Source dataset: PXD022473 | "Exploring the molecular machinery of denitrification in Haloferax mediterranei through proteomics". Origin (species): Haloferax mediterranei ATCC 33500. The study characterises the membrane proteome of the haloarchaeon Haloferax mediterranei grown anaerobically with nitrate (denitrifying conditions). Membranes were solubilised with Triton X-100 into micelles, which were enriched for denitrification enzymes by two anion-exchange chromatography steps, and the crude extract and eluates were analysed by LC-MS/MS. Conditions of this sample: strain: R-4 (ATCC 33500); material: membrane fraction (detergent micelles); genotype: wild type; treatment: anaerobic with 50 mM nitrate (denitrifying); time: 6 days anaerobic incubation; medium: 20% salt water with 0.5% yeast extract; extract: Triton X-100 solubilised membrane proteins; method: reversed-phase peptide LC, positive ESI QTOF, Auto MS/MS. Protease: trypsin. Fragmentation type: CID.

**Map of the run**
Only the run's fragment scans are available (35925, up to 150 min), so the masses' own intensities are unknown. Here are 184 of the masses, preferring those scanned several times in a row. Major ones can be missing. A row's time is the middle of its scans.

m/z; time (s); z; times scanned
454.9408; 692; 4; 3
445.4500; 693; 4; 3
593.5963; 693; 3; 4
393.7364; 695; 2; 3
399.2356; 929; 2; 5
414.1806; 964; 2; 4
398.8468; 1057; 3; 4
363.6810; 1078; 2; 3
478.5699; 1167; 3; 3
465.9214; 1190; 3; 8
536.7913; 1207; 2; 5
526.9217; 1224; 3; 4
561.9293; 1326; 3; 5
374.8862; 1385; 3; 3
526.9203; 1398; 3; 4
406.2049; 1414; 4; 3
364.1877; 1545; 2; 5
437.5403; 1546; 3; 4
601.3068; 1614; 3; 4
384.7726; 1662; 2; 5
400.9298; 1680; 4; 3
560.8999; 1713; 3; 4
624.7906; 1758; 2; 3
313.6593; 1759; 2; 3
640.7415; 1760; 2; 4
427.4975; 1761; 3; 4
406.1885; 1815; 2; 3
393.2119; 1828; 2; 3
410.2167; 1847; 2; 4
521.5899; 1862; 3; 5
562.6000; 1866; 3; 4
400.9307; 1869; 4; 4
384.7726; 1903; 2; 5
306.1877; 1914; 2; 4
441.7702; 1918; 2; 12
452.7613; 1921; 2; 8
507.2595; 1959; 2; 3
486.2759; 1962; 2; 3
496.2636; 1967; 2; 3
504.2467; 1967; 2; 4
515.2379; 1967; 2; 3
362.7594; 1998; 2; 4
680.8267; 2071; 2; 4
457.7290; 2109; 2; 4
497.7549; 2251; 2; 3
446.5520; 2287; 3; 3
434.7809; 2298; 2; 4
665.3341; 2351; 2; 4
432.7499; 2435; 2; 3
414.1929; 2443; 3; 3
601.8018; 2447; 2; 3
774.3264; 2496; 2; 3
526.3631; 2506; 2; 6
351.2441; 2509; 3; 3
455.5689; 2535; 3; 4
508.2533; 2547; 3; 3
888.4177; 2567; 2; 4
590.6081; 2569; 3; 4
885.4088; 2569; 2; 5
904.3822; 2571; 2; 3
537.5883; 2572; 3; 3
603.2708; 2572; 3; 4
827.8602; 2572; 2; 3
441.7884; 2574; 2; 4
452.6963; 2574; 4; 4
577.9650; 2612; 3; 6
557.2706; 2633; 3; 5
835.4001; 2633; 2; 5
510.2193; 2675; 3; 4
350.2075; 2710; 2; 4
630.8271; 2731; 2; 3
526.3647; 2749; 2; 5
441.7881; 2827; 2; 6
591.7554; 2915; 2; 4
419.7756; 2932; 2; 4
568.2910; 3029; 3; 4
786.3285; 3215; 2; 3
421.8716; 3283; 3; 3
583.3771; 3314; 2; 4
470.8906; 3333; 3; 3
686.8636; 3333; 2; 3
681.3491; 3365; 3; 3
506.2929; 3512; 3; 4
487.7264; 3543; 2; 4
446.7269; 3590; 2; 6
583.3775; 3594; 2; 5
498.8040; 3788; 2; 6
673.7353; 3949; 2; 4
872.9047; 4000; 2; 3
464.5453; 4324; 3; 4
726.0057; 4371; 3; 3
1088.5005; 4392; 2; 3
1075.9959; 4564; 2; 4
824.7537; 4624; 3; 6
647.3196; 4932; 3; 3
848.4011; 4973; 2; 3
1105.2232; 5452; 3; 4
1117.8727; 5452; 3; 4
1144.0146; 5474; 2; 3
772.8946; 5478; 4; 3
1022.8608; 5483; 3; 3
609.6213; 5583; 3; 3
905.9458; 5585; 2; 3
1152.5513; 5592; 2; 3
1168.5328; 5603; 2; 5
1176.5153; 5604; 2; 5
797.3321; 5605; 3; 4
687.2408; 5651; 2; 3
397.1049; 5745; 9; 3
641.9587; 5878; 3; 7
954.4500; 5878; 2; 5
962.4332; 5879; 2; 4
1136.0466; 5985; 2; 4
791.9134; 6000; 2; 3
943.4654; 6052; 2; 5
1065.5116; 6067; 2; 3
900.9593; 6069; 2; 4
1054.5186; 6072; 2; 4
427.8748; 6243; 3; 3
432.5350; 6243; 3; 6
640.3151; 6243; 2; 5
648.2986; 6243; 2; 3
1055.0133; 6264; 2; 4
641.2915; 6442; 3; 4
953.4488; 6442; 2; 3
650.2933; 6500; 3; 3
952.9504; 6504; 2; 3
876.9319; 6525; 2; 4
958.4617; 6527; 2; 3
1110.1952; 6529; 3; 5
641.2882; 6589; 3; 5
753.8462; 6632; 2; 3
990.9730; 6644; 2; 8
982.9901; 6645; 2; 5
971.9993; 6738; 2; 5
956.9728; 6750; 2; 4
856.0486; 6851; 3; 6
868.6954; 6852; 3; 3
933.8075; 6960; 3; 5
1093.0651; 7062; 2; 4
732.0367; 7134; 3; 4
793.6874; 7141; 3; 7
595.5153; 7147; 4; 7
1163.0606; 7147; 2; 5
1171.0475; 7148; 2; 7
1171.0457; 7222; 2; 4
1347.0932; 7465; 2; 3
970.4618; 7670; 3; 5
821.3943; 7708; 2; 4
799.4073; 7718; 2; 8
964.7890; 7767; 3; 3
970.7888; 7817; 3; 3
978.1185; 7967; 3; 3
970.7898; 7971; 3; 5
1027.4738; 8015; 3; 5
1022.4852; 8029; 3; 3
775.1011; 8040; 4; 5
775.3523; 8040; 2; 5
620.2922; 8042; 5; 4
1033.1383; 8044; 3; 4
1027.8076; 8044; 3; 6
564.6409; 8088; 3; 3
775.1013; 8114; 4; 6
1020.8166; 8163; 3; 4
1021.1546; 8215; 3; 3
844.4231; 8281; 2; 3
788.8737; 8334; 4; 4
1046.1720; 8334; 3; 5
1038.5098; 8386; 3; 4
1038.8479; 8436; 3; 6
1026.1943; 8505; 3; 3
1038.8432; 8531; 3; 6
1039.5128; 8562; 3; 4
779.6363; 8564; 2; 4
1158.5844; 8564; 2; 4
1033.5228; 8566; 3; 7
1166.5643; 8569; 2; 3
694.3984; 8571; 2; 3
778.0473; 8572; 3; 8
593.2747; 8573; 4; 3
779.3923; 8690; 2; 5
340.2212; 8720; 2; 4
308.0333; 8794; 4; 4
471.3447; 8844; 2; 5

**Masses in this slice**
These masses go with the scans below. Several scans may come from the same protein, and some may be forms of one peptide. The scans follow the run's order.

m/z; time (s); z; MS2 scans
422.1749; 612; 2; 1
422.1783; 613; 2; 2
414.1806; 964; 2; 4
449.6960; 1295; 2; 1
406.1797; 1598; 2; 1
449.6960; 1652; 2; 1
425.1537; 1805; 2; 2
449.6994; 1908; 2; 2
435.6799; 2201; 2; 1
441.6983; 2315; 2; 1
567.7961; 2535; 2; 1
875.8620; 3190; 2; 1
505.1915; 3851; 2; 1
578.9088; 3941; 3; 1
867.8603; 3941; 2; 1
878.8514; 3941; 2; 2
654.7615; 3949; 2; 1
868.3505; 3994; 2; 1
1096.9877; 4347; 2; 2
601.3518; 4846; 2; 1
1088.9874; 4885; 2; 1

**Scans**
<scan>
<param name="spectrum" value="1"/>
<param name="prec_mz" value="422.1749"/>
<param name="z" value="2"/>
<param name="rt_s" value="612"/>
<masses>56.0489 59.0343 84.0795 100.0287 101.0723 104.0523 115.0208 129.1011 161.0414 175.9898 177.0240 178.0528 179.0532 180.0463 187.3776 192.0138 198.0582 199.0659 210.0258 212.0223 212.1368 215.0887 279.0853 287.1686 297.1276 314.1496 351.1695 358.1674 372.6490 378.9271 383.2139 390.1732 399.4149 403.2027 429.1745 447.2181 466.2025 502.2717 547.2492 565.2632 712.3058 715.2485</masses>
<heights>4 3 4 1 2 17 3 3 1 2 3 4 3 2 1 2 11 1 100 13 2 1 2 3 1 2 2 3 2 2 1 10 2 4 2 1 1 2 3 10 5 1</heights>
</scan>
Candidates, best first:
1. MM(+15.99)VDGM(+15.99)K (95%)
Marked peaks: 104.0523 = imm(M) | 215.0887 = b2-CH4SO | 279.0853 = b2 | 351.1695 = y3 | 466.2025 = y4 | 547.2492 = y5-H2O | 565.2632 = y5 | 712.3058 = y6

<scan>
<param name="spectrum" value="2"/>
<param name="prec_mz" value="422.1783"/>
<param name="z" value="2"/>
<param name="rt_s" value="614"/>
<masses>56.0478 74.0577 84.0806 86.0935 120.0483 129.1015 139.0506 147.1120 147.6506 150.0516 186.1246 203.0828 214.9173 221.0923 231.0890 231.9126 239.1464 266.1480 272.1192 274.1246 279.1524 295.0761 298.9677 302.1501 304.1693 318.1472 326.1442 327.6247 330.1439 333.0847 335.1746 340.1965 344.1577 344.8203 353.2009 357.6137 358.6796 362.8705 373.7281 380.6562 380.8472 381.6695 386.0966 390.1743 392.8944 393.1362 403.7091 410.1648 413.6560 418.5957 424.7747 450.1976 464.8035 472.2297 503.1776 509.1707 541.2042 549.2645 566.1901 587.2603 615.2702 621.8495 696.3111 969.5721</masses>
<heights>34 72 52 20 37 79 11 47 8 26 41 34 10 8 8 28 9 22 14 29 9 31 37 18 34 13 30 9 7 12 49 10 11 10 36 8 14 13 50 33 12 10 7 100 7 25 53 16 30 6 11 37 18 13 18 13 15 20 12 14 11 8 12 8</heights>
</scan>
Candidates, best first:
1. M(+15.99)M(+15.99)VDGMK (90%)
Marked peaks: 84.0806 = imm(K-NH3) | 120.0483 = a1 | 129.1015 = y1-H2O | 147.1120 = y1 | 295.0761 = b2 | 318.1472 = y3-NH3 | 330.1439 = b3-CH4SO | 335.1746 = y3 | 390.1743 = parent-CH4SO++ | 413.6560 = parent-NH3++ | 450.1976 = y4 | 509.1707 = b4 | 549.2645 = y5 | 566.1901 = b5 | 696.3111 = y6

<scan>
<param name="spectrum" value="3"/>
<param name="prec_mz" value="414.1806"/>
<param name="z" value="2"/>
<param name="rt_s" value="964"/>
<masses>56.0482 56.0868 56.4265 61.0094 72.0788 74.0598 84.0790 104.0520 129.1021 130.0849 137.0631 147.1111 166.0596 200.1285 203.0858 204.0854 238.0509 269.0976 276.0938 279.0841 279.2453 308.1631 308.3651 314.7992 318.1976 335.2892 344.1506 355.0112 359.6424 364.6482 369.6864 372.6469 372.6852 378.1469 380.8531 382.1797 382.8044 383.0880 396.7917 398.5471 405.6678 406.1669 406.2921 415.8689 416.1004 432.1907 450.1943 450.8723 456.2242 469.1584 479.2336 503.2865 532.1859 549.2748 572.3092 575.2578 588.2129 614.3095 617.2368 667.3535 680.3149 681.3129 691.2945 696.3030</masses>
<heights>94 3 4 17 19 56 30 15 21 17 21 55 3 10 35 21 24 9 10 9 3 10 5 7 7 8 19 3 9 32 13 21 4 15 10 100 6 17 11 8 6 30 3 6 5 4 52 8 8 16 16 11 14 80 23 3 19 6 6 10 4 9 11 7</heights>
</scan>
Candidates, best first:
1. M(+15.99)MVDGMK (45%)
2. MM(+15.99)VDGMK (40%)
Marked peaks, assuming the first: 72.0788 = imm(V) | 84.0790 = imm(K-NH3) | 104.0520 = imm(M) | 129.1021 = y1-H2O | 130.0849 = y1-NH3 | 147.1111 = y1 | 279.0841 = b2 | 378.1469 = b3 | 405.6678 = parent-NH3++ | 432.1907 = y4-H2O | 450.1943 = y4 | 532.1859 = b5-H2O | 549.2748 = y5 | 617.2368 = b6-CH4SO | 680.3149 = y6

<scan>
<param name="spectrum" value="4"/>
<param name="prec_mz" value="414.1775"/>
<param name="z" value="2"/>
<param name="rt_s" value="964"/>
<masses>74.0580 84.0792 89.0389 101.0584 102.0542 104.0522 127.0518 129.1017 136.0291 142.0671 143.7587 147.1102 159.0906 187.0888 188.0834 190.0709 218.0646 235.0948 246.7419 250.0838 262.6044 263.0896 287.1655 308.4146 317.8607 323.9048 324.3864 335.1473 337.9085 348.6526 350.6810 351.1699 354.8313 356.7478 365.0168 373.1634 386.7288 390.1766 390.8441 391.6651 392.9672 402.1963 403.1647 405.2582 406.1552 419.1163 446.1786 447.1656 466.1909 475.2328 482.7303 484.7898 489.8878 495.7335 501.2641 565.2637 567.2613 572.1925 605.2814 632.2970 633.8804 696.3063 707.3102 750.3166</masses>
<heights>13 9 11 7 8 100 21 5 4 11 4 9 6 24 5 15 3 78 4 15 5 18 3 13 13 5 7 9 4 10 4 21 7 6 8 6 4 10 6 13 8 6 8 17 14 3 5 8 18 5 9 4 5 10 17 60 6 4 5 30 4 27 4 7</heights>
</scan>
Compared with scan 1, this peptide measures about 15.99 Da lighter. The peaks in common include scan 1's y3, y4 and y5. Moved by the same mass: scan 1's b2 to 263.0896, y6 to 696.3063.
Candidates, best first:
1. MMVDGM(+15.99)K (98%)
Marked peaks: 84.0792 = imm(K-NH3) | 104.0522 = imm(M) | 129.1017 = y1-H2O | 147.1102 = y1 | 235.0948 = a2 | 263.0896 = b2 | 348.6526 = y6++ | 351.1699 = y3 | 402.1963 = y4-CH4SO | 403.1647 = int. MVDG | 466.1909 = y4 | 501.2641 = y5-CH4SO | 565.2637 = y5 | 696.3063 = y6

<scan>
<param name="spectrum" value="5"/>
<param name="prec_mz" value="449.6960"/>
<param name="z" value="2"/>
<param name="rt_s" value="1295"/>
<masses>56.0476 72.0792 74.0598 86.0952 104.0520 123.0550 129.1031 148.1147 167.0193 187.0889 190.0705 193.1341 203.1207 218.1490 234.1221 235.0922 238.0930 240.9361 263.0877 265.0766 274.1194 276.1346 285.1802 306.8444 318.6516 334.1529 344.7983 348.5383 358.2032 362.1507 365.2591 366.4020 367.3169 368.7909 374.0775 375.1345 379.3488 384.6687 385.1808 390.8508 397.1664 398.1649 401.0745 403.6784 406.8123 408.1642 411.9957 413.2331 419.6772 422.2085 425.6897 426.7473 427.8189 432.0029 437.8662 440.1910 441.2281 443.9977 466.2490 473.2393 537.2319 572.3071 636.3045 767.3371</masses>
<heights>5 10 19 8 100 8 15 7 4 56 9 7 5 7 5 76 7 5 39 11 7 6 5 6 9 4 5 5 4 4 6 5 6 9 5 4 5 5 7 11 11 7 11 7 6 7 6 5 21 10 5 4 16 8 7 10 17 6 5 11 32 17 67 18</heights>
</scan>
Relative to scan 4, this peptide measures about 71.04 Da heavier. Recurring here: that scan's b2. Moved by the same mass: scan 4's y1 to 218.1490 (y2 here), y3 to 422.2085 (y4 here), y4 to 537.2319 (y5 here), y5 to 636.3045 (y6 here), y6 to 767.3371 (y7 here).
Candidates, best first:
1. MMVDGM(+15.99)KA (98%)
Marked peaks: 72.0792 = imm(V) | 104.0520 = imm(M) | 218.1490 = y2 | 235.0922 = a2 | 263.0877 = b2 | 276.1346 = int. M(+15.99)K | 318.6516 = y6++ | 362.1507 = b3 | 422.2085 = y4 | 537.2319 = y5 | 636.3045 = y6 | 767.3371 = y7

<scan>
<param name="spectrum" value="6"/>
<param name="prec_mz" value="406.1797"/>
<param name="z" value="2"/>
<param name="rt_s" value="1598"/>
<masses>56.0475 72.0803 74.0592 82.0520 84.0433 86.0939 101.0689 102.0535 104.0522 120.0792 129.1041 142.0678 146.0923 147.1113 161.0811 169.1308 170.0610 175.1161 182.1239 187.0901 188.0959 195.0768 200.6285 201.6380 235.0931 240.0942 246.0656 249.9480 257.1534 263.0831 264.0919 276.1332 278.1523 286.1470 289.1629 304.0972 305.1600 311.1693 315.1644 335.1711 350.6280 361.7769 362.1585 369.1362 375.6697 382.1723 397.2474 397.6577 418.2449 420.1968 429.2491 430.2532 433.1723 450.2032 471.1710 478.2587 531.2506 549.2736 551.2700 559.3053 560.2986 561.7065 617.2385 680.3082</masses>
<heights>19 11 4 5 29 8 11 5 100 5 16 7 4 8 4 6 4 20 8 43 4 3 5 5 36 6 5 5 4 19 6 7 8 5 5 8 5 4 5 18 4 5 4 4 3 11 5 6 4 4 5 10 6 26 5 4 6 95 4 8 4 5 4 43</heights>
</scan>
Compared with scan 4, this peptide measures about 16.00 Da lighter. Shared peaks include scan 4's b2 and y1. Moved by the same mass: that scan's y3 to 335.1711, y4 to 450.2032, y5 to 549.2736, y6 to 680.3082.
Candidates, best first:
1. MMVDGMK (99%)
Marked peaks: 72.0803 = imm(V) | 104.0522 = imm(M) | 147.1113 = y1 | 235.0931 = a2 | 263.0831 = b2 | 278.1523 = y2 | 304.0972 = int. DGM | 335.1711 = y3 | 362.1585 = b3 | 433.1723 = y4-NH3 | 450.2032 = y4 | 531.2506 = y5-H2O | 549.2736 = y5 | 680.3082 = y6

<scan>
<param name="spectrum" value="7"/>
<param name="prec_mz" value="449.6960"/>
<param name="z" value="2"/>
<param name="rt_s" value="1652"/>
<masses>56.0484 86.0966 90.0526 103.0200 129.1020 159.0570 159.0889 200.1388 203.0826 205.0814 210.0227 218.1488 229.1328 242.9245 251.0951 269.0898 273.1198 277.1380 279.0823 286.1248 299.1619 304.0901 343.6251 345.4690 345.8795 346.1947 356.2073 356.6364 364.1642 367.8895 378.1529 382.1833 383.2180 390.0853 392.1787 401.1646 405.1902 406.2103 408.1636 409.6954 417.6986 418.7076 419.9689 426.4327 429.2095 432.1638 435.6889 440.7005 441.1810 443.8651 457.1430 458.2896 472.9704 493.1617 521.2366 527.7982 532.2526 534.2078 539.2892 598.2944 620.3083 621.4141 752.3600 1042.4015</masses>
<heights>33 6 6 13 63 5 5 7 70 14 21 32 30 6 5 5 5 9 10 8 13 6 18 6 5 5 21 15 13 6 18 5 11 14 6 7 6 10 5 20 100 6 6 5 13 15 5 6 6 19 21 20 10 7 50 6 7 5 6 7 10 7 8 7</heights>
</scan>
Compared with scan 1, the neutral mass is about 55.04 Da heavier. Recurring here: scan 1's b2. Shifted by that mass: scan 1's y3 to 406.2103 (y4 here), y4 to 521.2366 (y5 here), y5 to 620.3083 (y6 here).
Candidates, best first:
1. M(+15.99)MVDGMKA (50%)
2. MM(+15.99)VDGMKA (15%)
3. none of these (35%)
Marked peaks, assuming the first: 200.1388 = y2-H2O | 218.1488 = y2 | 279.0823 = b2 | 378.1529 = b3 | 406.2103 = y4 | 441.1810 = parent-NH3++ | 521.2366 = y5 | 620.3083 = y6

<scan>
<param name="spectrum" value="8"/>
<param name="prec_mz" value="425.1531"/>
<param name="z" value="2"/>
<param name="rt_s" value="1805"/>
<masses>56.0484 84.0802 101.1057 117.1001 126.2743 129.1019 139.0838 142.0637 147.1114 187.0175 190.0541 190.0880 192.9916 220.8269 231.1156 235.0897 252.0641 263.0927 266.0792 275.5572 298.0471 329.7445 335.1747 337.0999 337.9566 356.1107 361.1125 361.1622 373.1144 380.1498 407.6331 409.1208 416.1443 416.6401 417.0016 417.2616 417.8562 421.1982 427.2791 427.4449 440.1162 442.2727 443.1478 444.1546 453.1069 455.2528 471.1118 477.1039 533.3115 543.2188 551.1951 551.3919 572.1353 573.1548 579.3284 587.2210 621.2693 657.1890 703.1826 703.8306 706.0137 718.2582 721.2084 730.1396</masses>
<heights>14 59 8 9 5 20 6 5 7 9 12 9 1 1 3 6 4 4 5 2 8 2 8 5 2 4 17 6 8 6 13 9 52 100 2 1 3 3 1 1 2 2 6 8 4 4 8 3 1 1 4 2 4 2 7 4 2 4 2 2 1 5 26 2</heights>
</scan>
Candidates, best first:
1. MMVDGMK with a calcium ion in place of two protons (+37.947 Da) (unlocalised) (25%)
2. none of these (75%)
Marked peaks: 84.0802 = imm(K-NH3) | 101.1057 = imm(K) | 129.1019 = y1-H2O | 147.1114 = y1 | 235.0897 = a2 | 263.0927 = b2 | 335.1747 = y3 | 416.1443 = parent-H2O++ | 416.6401 = parent-NH3++ | 587.2210 = y5 | 703.1826 = b6 | 718.2582 = y6

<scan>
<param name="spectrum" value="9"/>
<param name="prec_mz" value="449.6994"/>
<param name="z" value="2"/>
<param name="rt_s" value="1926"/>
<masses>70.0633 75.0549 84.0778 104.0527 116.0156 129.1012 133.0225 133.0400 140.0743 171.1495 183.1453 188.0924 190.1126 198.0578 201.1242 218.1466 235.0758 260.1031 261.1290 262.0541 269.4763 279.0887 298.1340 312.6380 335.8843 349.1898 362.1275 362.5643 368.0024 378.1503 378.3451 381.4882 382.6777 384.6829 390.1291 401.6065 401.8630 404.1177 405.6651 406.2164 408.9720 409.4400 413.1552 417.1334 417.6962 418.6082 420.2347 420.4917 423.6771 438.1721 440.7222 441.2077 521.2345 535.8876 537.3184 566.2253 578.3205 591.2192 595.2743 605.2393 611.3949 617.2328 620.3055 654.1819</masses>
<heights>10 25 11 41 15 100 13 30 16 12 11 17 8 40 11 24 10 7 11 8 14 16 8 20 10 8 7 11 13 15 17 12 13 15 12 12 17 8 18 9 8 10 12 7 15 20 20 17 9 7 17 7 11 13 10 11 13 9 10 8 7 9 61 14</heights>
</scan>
Compared with scan 1, this peptide measures about 55.05 Da heavier. Shared peaks include scan 1's b2. Shifted by that mass: that scan's y3 to 406.2164 (y4 here), y5 to 620.3055 (y6 here).
Candidates, best first:
1. MM(+15.99)VDGMKA (60%)
2. M(+15.99)MVDGMKA (30%)
Marked peaks, assuming the first: 104.0527 = imm(M) | 201.1242 = y2-NH3 | 218.1466 = y2 | 279.0887 = b2 | 349.1898 = y3 | 378.1503 = b3 | 406.2164 = y4 | 417.6962 = parent-CH4SO++ | 521.2345 = y5 | 620.3055 = y6

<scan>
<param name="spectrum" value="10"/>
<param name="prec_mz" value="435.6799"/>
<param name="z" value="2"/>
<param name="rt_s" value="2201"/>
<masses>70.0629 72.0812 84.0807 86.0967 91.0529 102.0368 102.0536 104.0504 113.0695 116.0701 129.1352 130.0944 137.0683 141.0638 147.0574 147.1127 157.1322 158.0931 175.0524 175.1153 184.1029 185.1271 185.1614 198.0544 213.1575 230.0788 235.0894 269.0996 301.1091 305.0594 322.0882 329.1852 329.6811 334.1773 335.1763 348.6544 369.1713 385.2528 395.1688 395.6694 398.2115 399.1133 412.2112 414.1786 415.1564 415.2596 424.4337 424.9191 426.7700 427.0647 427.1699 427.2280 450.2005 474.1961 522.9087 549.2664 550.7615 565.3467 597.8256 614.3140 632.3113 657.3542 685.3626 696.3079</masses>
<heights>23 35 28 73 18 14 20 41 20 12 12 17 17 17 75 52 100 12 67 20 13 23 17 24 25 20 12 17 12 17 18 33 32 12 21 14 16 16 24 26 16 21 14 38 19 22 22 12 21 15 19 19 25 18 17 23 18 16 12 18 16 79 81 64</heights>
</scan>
Compared with scan 2, this peptide measures about 27.00 Da heavier. Recurring here: that scan's y1, y3, y4, y5 and y6. Moved by the same mass: scan 2's b2 to 322.0882.
Candidates, best first:
1. (+43.01)-MM(+15.99)VDGMK (90%)
Marked peaks: 72.0812 = imm(V) | 84.0807 = imm(K-NH3) | 104.0504 = imm(M) | 147.0574 = a1 | 147.1127 = y1 | 175.0524 = b1 | 322.0882 = b2 | 335.1763 = y3 | 348.6544 = y6++ | 427.1699 = parent-NH3++ | 450.2005 = y4 | 549.2664 = y5 | 696.3079 = y6

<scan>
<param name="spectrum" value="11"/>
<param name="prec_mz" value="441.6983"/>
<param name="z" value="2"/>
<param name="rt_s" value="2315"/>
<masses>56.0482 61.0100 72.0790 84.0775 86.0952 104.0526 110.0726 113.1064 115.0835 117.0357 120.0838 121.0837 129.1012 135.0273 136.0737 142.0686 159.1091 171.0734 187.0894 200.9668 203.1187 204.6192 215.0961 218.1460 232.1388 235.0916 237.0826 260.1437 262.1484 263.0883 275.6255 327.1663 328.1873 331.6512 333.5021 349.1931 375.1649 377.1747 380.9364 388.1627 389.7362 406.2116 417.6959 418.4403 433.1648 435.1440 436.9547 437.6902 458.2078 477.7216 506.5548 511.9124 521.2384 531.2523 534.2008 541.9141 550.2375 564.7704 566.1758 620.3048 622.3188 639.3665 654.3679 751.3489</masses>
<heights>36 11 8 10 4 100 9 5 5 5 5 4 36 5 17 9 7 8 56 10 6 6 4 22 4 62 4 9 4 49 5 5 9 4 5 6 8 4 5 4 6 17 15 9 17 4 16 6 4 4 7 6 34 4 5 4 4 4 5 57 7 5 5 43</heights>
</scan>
Against scan 5, the neutral mass is about 16.00 Da lighter. Shared peaks include scan 5's b2 and y2. Shifted by that mass: scan 5's y4 to 406.2116, y5 to 521.2384, y6 to 620.3048, y7 to 751.3489.
Candidates, best first:
1. MMVDGMKA (99%)
Marked peaks: 72.0790 = imm(V) | 104.0526 = imm(M) | 218.1460 = y2 | 235.0916 = a2 | 260.1437 = int. MK | 263.0883 = b2 | 349.1931 = y3 | 388.1627 = b7-H2O++ | 406.2116 = y4 | 521.2384 = y5 | 534.2008 = b5 | 620.3048 = y6 | 751.3489 = y7

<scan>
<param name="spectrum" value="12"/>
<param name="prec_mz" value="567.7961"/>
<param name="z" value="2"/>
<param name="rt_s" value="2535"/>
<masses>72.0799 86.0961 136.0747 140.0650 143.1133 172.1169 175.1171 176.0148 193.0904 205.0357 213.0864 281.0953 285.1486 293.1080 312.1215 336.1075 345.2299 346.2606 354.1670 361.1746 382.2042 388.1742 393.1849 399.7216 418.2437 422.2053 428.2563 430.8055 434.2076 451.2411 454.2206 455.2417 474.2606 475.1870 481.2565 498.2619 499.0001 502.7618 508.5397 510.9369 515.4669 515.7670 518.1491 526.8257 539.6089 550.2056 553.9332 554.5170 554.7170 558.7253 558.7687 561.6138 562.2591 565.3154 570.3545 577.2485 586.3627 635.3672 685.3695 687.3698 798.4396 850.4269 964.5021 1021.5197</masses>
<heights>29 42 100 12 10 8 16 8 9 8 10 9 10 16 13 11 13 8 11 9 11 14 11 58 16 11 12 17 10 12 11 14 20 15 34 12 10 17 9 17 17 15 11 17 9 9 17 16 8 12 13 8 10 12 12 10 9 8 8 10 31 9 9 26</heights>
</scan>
Candidates, best first:
1. LGGGYNVGIER (90%)
Marked peaks: 72.0799 = imm(V) | 86.0961 = imm(L/I) | 136.0747 = imm(Y) | 175.1171 = y1 | 285.1486 = b4 | 474.2606 = y4 | 562.2591 = b6 | 687.3698 = y6 | 850.4269 = y7 | 964.5021 = y9 | 1021.5197 = y10

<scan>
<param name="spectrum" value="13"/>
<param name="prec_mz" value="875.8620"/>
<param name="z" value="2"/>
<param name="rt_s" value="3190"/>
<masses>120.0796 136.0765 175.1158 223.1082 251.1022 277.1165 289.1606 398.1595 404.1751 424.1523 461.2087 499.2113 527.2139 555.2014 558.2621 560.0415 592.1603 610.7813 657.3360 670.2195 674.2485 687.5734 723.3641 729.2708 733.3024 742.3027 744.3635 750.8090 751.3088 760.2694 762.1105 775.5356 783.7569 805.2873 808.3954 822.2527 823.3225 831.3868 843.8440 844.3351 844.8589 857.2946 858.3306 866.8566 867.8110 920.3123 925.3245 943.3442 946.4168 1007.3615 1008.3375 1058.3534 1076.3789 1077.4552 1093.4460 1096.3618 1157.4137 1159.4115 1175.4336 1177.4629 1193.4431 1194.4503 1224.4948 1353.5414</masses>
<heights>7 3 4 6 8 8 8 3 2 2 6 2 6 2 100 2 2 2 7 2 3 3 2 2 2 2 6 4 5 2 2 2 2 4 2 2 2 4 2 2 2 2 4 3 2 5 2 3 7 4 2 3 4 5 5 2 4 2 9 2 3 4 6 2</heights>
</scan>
Candidates, best first:
1. SYFEM(+15.99)MDSSVPGDNR (95%)
Marked peaks: 120.0796 = imm(F) | 136.0765 = imm(Y) | 175.1158 = y1 | 223.1082 = a2 | 251.1022 = b2 | 277.1165 = int. FE | 289.1606 = y2 | 424.1523 = int. FEM(+15.99) | 461.2087 = y4 | 527.2139 = b4 | 558.2621 = y5 | 657.3360 = y6 | 674.2485 = b5 | 742.3027 = y13-NH3++ | 744.3635 = y7 | 750.8090 = y13++ | 751.3088 = y13++ 13C | 805.2873 = b6 | 823.3225 = y14-H2O++ | 831.3868 = y8 | 866.8566 = parent-H2O++ | 920.3123 = b7 | 943.3442 = b8-CH4SO | 946.4168 = y9 | 1007.3615 = b8 | 1076.3789 = b9-H2O | 1077.4552 = y10 | 1175.4336 = b10-H2O | 1193.4431 = b10 | 1194.4503 = b10 13C | 1224.4948 = y11 | 1353.5414 = y12

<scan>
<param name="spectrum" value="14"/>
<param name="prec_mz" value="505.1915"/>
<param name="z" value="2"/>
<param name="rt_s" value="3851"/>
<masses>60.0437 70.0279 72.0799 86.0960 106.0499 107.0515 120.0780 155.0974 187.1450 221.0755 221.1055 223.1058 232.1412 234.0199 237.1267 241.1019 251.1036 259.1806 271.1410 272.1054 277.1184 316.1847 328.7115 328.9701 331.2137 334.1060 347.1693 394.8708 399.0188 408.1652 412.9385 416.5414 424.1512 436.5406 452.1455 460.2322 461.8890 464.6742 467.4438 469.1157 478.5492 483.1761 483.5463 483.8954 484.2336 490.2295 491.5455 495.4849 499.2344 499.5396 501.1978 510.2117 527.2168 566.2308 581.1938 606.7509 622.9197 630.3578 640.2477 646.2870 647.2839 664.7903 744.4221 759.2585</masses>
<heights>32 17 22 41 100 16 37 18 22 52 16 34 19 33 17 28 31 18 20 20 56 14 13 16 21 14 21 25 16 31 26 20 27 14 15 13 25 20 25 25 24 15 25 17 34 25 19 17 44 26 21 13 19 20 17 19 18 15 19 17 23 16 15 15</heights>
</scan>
Candidates, best first:
1. SYFEMMDS (90%)
Marked peaks: 60.0437 = a1 | 106.0499 = y1 | 107.0515 = y1 13C | 120.0780 = imm(F) | 221.0755 = y2 | 223.1058 = a2 | 251.1036 = b2 | 334.1060 = y3-H2O | 527.2168 = b4 | 640.2477 = b5-H2O | 759.2585 = y6

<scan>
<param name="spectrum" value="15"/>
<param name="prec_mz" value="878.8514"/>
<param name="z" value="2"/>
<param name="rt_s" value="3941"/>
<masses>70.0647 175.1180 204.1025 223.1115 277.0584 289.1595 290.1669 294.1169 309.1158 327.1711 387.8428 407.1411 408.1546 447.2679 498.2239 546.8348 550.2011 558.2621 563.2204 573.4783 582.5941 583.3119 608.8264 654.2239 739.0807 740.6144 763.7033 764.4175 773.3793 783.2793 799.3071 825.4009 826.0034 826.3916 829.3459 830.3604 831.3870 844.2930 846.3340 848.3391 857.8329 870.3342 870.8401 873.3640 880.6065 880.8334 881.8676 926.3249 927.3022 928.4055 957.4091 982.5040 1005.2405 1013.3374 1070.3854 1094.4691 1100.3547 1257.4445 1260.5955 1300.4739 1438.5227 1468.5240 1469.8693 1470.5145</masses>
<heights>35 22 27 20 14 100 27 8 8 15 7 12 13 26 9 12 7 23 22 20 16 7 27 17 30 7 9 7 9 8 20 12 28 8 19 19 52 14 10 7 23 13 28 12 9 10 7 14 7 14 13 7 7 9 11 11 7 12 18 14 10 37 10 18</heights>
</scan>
Candidates, best first:
1. SYFEMMDSSVPGDNR plus a sodium ion in place of a proton (+21.982 Da), site not determined (40%)
2. none of these (60%)
Marked peaks: 70.0647 = imm(P) | 175.1180 = y1 | 289.1595 = y2 | 558.2621 = y5 | 831.3870 = y8 | 870.3342 = parent-NH3++ | 928.4055 = y9-H2O | 1013.3374 = b8 | 1100.3547 = b9 | 1468.5240 = b13

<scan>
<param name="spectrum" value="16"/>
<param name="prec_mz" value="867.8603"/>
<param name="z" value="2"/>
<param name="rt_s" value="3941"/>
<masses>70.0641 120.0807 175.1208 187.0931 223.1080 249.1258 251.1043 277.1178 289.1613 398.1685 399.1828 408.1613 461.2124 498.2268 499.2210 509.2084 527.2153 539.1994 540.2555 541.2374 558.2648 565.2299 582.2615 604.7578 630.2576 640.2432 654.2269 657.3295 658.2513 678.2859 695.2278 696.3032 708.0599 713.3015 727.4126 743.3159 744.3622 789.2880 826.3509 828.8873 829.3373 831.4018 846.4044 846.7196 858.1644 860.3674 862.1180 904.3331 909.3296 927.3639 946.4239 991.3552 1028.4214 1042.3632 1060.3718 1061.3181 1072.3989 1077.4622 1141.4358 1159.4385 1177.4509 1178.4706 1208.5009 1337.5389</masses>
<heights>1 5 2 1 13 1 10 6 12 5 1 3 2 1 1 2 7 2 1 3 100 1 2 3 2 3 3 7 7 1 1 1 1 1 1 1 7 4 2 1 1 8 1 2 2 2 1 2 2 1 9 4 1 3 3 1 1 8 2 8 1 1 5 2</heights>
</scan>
Compared with scan 13, the neutral mass is about 16.00 Da lighter. Shared peaks include that scan's y2, y4, y5, y6, y7, y8, y9 and y10. Moved by the same mass: that scan's b5 to 658.2513, b6 to 789.2880, b8 to 991.3552, b10 to 1177.4509, y11 to 1208.5009.
Candidates, best first:
1. SYFEMMDSSVPGDNR (99%)
Marked peaks: 70.0641 = imm(P) | 120.0807 = imm(F) | 175.1208 = y1 | 223.1080 = a2 | 249.1258 = int. FE-CO | 251.1043 = b2 | 277.1178 = int. FE | 289.1613 = y2 | 398.1685 = b3 | 408.1613 = int. FEM | 461.2124 = y4 | 499.2210 = a4 | 509.2084 = b4-H2O | 527.2153 = b4 | 539.1994 = int. FEMM | 540.2555 = y5-H2O | 541.2374 = y5-NH3 | 558.2648 = y5 | 604.7578 = y11++ | 630.2576 = a5 | 640.2432 = b5-H2O | 657.3295 = y6 | 658.2513 = b5 | 744.3622 = y7 | 789.2880 = b6 | 831.4018 = y8 | 904.3331 = b7 | 946.4239 = y9 | 991.3552 = b8 | 1060.3718 = b9-H2O | 1077.4622 = y10 | 1159.4385 = b10-H2O | 1177.4509 = b10 | 1208.5009 = y11 | 1337.5389 = y12

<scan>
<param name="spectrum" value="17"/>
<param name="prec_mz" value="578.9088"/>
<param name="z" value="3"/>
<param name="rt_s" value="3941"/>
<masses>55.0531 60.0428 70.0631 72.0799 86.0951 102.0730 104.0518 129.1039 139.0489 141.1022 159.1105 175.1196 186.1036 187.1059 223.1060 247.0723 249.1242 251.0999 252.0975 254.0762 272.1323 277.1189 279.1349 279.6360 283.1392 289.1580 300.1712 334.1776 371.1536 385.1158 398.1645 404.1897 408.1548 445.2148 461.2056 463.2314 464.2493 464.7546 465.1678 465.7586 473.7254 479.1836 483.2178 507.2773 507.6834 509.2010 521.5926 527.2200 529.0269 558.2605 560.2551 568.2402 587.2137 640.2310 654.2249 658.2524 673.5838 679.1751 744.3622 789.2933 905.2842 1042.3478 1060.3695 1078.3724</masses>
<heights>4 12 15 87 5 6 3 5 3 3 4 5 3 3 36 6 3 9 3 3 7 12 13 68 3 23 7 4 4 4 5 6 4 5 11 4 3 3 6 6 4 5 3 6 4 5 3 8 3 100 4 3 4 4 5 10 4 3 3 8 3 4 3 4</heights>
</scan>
Same neutral mass as scan 16, in a different charge state and at about the same time. Recurring here: scan 16's b4, b5, b6, y1, y2, y4, y5 and y7.
Candidates, best first:
1. SYFEMMDSSVPGDNR (99%)
Marked peaks: 70.0631 = imm(P) | 72.0799 = imm(V) | 104.0518 = imm(M) | 159.1105 = int. SV-CO | 175.1196 = y1 | 187.1059 = int. SV | 223.1060 = a2 | 247.0723 = int. MD | 249.1242 = int. FE-CO | 251.0999 = b2 | 272.1323 = y2-NH3 | 277.1189 = int. FE | 279.6360 = y5++ | 289.1580 = y2 | 398.1645 = b3 | 404.1897 = y3 | 408.1548 = int. FEM | 461.2056 = y4 | 509.2010 = b4-H2O | 527.2200 = b4 | 558.2605 = y5 | 640.2310 = b5-H2O | 658.2524 = b5 | 744.3622 = y7 | 789.2933 = b6 | 1060.3695 = b9-H2O | 1078.3724 = b9

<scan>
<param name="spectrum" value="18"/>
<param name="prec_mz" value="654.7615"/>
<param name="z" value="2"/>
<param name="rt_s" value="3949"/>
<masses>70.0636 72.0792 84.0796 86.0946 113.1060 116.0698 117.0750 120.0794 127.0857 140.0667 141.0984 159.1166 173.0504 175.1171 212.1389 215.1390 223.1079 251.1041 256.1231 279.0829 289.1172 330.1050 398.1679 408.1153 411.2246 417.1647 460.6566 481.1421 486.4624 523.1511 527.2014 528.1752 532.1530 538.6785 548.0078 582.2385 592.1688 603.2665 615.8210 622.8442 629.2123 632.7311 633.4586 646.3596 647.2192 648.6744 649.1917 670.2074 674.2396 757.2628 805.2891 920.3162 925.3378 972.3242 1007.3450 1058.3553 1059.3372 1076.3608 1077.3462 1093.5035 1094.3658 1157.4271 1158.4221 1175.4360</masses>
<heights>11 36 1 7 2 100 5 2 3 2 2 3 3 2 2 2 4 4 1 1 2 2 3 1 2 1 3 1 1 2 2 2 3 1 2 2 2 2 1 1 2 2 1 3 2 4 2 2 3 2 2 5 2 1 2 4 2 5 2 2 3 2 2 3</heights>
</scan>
Against scan 13, this peptide measures about 442.20 Da lighter. Recurring here: scan 13's b2, b5, b6, b7 and b8. Shifted by that mass: scan 13's y6 to 215.1390 (y2 here).
Candidates, best first:
1. SYFEM(+15.99)MDSSVP (80%)
2. SYFEMM(+15.99)DSSVP (15%)
Marked peaks, assuming the first: 70.0636 = imm(P) | 72.0792 = imm(V) | 116.0698 = y1 | 117.0750 = y1 13C | 120.0794 = imm(F) | 215.1390 = y2 | 223.1079 = a2 | 251.1041 = b2 | 279.0829 = int. M(+15.99)M | 398.1679 = b3 | 481.1421 = int. M(+15.99)MDS | 523.1511 = int. EM(+15.99)MD | 674.2396 = b5 | 805.2891 = b6 | 920.3162 = b7 | 1007.3450 = b8 | 1076.3608 = b9-H2O | 1094.3658 = b9 | 1175.4360 = b10-H2O

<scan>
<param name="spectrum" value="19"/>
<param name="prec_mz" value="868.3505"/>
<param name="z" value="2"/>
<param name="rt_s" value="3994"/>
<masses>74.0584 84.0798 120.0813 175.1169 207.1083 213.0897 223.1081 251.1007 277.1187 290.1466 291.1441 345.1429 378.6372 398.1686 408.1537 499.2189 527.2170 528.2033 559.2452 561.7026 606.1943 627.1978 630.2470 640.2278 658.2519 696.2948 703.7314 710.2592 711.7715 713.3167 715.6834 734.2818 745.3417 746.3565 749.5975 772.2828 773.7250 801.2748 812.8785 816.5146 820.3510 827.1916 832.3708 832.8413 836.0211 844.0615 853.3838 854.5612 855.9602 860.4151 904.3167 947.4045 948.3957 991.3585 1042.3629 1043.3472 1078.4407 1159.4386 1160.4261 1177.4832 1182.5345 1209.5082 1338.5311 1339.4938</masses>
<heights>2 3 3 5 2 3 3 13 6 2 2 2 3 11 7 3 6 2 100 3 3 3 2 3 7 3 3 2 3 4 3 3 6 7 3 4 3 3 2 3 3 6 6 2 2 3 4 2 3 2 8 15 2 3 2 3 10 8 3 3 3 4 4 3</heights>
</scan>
Relative to scan 16, the neutral mass is about 0.98 Da heavier. Recurring here: that scan's b2, b3, b4, b5, b7, b8 and y1. Shifted by that mass: scan 16's y2 to 290.1466, y5 to 559.2452, y7 to 745.3417, y8 to 832.3708, y9 to 947.4045.
Candidates, best first:
1. SYFEMMDSSVPGDN(+0.98)R (99%)
Marked peaks: 120.0813 = imm(F) | 175.1169 = y1 | 223.1081 = a2 | 251.1007 = b2 | 277.1187 = int. FE | 290.1466 = y2 | 398.1686 = b3 | 499.2189 = a4 | 527.2170 = b4 | 559.2452 = y5 | 658.2519 = b5 | 745.3417 = y7 | 832.3708 = y8 | 904.3167 = b7 | 947.4045 = y9 | 991.3585 = b8 | 1078.4407 = y10 | 1159.4386 = b10-H2O | 1209.5082 = y11 | 1338.5311 = y12

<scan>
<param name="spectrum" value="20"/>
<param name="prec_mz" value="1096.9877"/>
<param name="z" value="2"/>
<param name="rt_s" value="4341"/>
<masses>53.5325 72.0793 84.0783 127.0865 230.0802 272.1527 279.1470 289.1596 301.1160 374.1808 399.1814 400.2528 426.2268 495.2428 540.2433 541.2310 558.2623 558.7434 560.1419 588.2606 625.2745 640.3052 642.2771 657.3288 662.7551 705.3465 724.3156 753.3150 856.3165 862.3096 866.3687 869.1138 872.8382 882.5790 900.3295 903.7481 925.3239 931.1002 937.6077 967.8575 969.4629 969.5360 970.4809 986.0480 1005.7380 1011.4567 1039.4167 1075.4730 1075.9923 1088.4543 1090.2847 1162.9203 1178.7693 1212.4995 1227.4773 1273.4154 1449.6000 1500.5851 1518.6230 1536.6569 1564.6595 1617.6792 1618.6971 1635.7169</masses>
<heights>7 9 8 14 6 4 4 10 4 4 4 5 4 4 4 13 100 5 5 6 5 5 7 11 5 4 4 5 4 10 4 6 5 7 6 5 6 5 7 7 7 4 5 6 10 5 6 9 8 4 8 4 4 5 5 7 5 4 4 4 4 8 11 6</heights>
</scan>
Candidates, best first: unidentified

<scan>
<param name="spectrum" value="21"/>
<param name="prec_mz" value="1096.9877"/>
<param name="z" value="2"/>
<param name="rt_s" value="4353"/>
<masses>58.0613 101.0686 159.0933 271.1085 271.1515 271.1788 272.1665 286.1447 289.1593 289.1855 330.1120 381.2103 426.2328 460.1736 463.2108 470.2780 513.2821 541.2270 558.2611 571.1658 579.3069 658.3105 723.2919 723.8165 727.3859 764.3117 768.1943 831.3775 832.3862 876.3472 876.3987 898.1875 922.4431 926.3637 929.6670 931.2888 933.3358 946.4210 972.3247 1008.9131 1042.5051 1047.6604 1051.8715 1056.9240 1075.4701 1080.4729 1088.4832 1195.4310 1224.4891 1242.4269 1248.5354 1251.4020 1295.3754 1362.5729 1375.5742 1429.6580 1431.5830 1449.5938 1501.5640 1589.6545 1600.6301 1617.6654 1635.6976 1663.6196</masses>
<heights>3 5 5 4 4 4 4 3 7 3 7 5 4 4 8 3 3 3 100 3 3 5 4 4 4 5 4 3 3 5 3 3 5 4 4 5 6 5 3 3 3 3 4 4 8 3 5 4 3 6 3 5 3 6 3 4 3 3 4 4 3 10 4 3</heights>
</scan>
Candidates, best first:
1. (+43.01)-TAVKSYFEM(+15.99)MDSSVPGDNR (20%)
2. (+43.01)-TAVKSYFEMM(+15.99)DSSVPGDNR (10%)
3. none of these (70%)
Marked peaks, assuming the first: 271.1515 = y2-H2O | 289.1593 = y2 | 426.2328 = b4-NH3 | 541.2270 = y5-NH3 | 558.2611 = y5 | 946.4210 = y9 | 1088.4832 = parent-NH3++ | 1224.4891 = y11 | 1362.5729 = b11 | 1431.5830 = b12-H2O | 1449.5938 = b12 | 1617.6654 = b14-H2O | 1635.6976 = b14

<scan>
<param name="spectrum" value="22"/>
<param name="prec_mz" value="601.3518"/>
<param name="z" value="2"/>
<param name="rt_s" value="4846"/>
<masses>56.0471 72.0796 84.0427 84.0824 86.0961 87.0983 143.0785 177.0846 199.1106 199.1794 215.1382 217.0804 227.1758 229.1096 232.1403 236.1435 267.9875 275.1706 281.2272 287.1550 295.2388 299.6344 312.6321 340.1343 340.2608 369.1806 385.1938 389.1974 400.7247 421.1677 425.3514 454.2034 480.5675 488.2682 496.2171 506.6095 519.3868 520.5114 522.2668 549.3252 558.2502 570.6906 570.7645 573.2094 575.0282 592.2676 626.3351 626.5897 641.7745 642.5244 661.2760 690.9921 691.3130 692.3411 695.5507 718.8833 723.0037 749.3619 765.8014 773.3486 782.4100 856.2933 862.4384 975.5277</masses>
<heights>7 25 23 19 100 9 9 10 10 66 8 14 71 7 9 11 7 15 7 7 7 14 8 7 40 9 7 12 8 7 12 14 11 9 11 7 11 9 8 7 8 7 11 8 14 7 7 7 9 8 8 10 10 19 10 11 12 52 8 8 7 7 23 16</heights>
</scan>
Candidates, best first:
1. LLLLGGVEMTR (90%)
Marked peaks: 72.0796 = imm(V) | 86.0961 = imm(L/I) | 87.0983 = imm(L/I) 13C | 199.1794 = a2 | 227.1758 = b2 | 340.2608 = b3 | 389.1974 = y3-H2O | 488.2682 = y9++ | 692.3411 = y6 | 749.3619 = y7 | 862.4384 = y8 | 975.5277 = y9

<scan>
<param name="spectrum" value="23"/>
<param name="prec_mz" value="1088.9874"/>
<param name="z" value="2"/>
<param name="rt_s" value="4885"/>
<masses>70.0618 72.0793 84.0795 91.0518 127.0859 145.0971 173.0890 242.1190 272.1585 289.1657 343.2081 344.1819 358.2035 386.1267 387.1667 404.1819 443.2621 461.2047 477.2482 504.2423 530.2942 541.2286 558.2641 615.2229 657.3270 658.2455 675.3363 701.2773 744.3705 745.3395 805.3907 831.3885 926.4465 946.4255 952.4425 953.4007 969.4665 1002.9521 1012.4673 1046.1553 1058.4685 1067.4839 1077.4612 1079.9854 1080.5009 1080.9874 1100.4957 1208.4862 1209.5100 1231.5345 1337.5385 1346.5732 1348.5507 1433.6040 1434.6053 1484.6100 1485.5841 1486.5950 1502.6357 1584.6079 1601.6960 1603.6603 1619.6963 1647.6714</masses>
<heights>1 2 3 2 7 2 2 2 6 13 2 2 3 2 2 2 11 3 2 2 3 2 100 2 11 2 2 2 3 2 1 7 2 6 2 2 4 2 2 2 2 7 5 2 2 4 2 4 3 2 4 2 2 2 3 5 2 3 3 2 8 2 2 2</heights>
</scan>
Against scan 16, this peptide measures about 442.25 Da heavier. Shared peaks include that scan's y5, y6, y7, y8, y9, y10, y11 and y12. Shifted by that mass: scan 16's b4 to 969.4665 (b8 here), b5 to 1100.4957 (b9 here), b6 to 1231.5345 (b10 here), b7 to 1346.5732 (b11 here), b8 to 1433.6040 (b12 here).
Candidates, best first:
1. TAVK(+43.01)SYFEMMDSSVPGDNR (75%)
2. none of these (25%)
Marked peaks: 72.0793 = imm(V) | 145.0971 = a2 | 173.0890 = b2 | 272.1585 = b3 | 289.1657 = y2 | 387.1667 = y3-NH3 | 404.1819 = y3 | 443.2621 = b4 | 461.2047 = y4 | 530.2942 = b5 | 541.2286 = y5-NH3 | 558.2641 = y5 | 657.3270 = y6 | 675.3363 = b6-H2O | 744.3705 = y7 | 831.3885 = y8 | 946.4255 = y9 | 952.4425 = b8-NH3 | 953.4007 = y16++ | 969.4665 = b8 | 1002.9521 = y17++ | 1077.4612 = y10 | 1079.9854 = parent-H2O++ | 1100.4957 = b9 | 1208.4862 = y11 | 1231.5345 = b10 | 1337.5385 = y12 | 1346.5732 = b11 | 1433.6040 = b12 | 1434.6053 = b12 13C | 1484.6100 = y13 | 1502.6357 = b13-H2O | 1601.6960 = b14-H2O | 1619.6963 = b14 | 1647.6714 = y14

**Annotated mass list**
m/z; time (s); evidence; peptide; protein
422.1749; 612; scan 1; MM(+15.99)VDGM(+15.99)K; phaP
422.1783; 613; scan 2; M(+15.99)M(+15.99)VDGMK; phaP
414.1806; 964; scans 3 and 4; MMVDGM(+15.99)K; phaP
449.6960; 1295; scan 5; MMVDGM(+15.99)KA; phaP
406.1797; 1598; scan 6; MMVDGMK; phaP
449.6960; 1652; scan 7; M(+15.99)MVDGMKA (uncertain); phaP, if the peptide is right
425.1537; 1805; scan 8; MMVDGMK with a calcium ion in place of two protons (+37.947 Da) (unlocalised) (only a guess); phaP, if the peptide is right
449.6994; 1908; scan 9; MM(+15.99)VDGMKA (site uncertain); phaP
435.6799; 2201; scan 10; (+43.01)-MM(+15.99)VDGMK; phaP
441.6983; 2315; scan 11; MMVDGMKA; phaP
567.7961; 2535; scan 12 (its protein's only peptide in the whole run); LGGGYNVGIER; gatD (rests on one peptide)
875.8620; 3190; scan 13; SYFEM(+15.99)MDSSVPGDNR; phaP
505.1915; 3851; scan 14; SYFEMMDS; phaP
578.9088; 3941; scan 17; SYFEMMDSSVPGDNR; phaP
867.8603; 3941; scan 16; SYFEMMDSSVPGDNR; phaP
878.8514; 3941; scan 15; SYFEMMDSSVPGDNR and a sodium ion in place of a proton (+21.982 Da), position not fixed by the fragments (only a guess); phaP, if the peptide is right
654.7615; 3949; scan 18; SYFEM(+15.99)MDSSVP (site uncertain); phaP
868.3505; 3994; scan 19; SYFEMMDSSVPGDN(+0.98)R; phaP
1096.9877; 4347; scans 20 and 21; (+43.01)-TAVKSYFEM(+15.99)MDSSVPGDNR (only a guess); phaP, if the peptide is right
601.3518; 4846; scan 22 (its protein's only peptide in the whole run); LLLLGGVEMTR; CBS domain-containing protein (I3R3A3) (rests on one peptide)
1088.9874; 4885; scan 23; TAVK(+43.01)SYFEMMDSSVPGDNR (uncertain); phaP, if the peptide is right

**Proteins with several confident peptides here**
- Scans 1, 2, 3, 4, 5, 6, 9, 10, 11, 13, 14, 16, 17, 18 and 19: 5 peptides of PHA granule-associated protein PhaP (phaP, I3R9Z2). These scans cover residues 39-46 and 64-78 of its 154 residues. Scans 7, 8, 15, 21 and 23 may belong here too.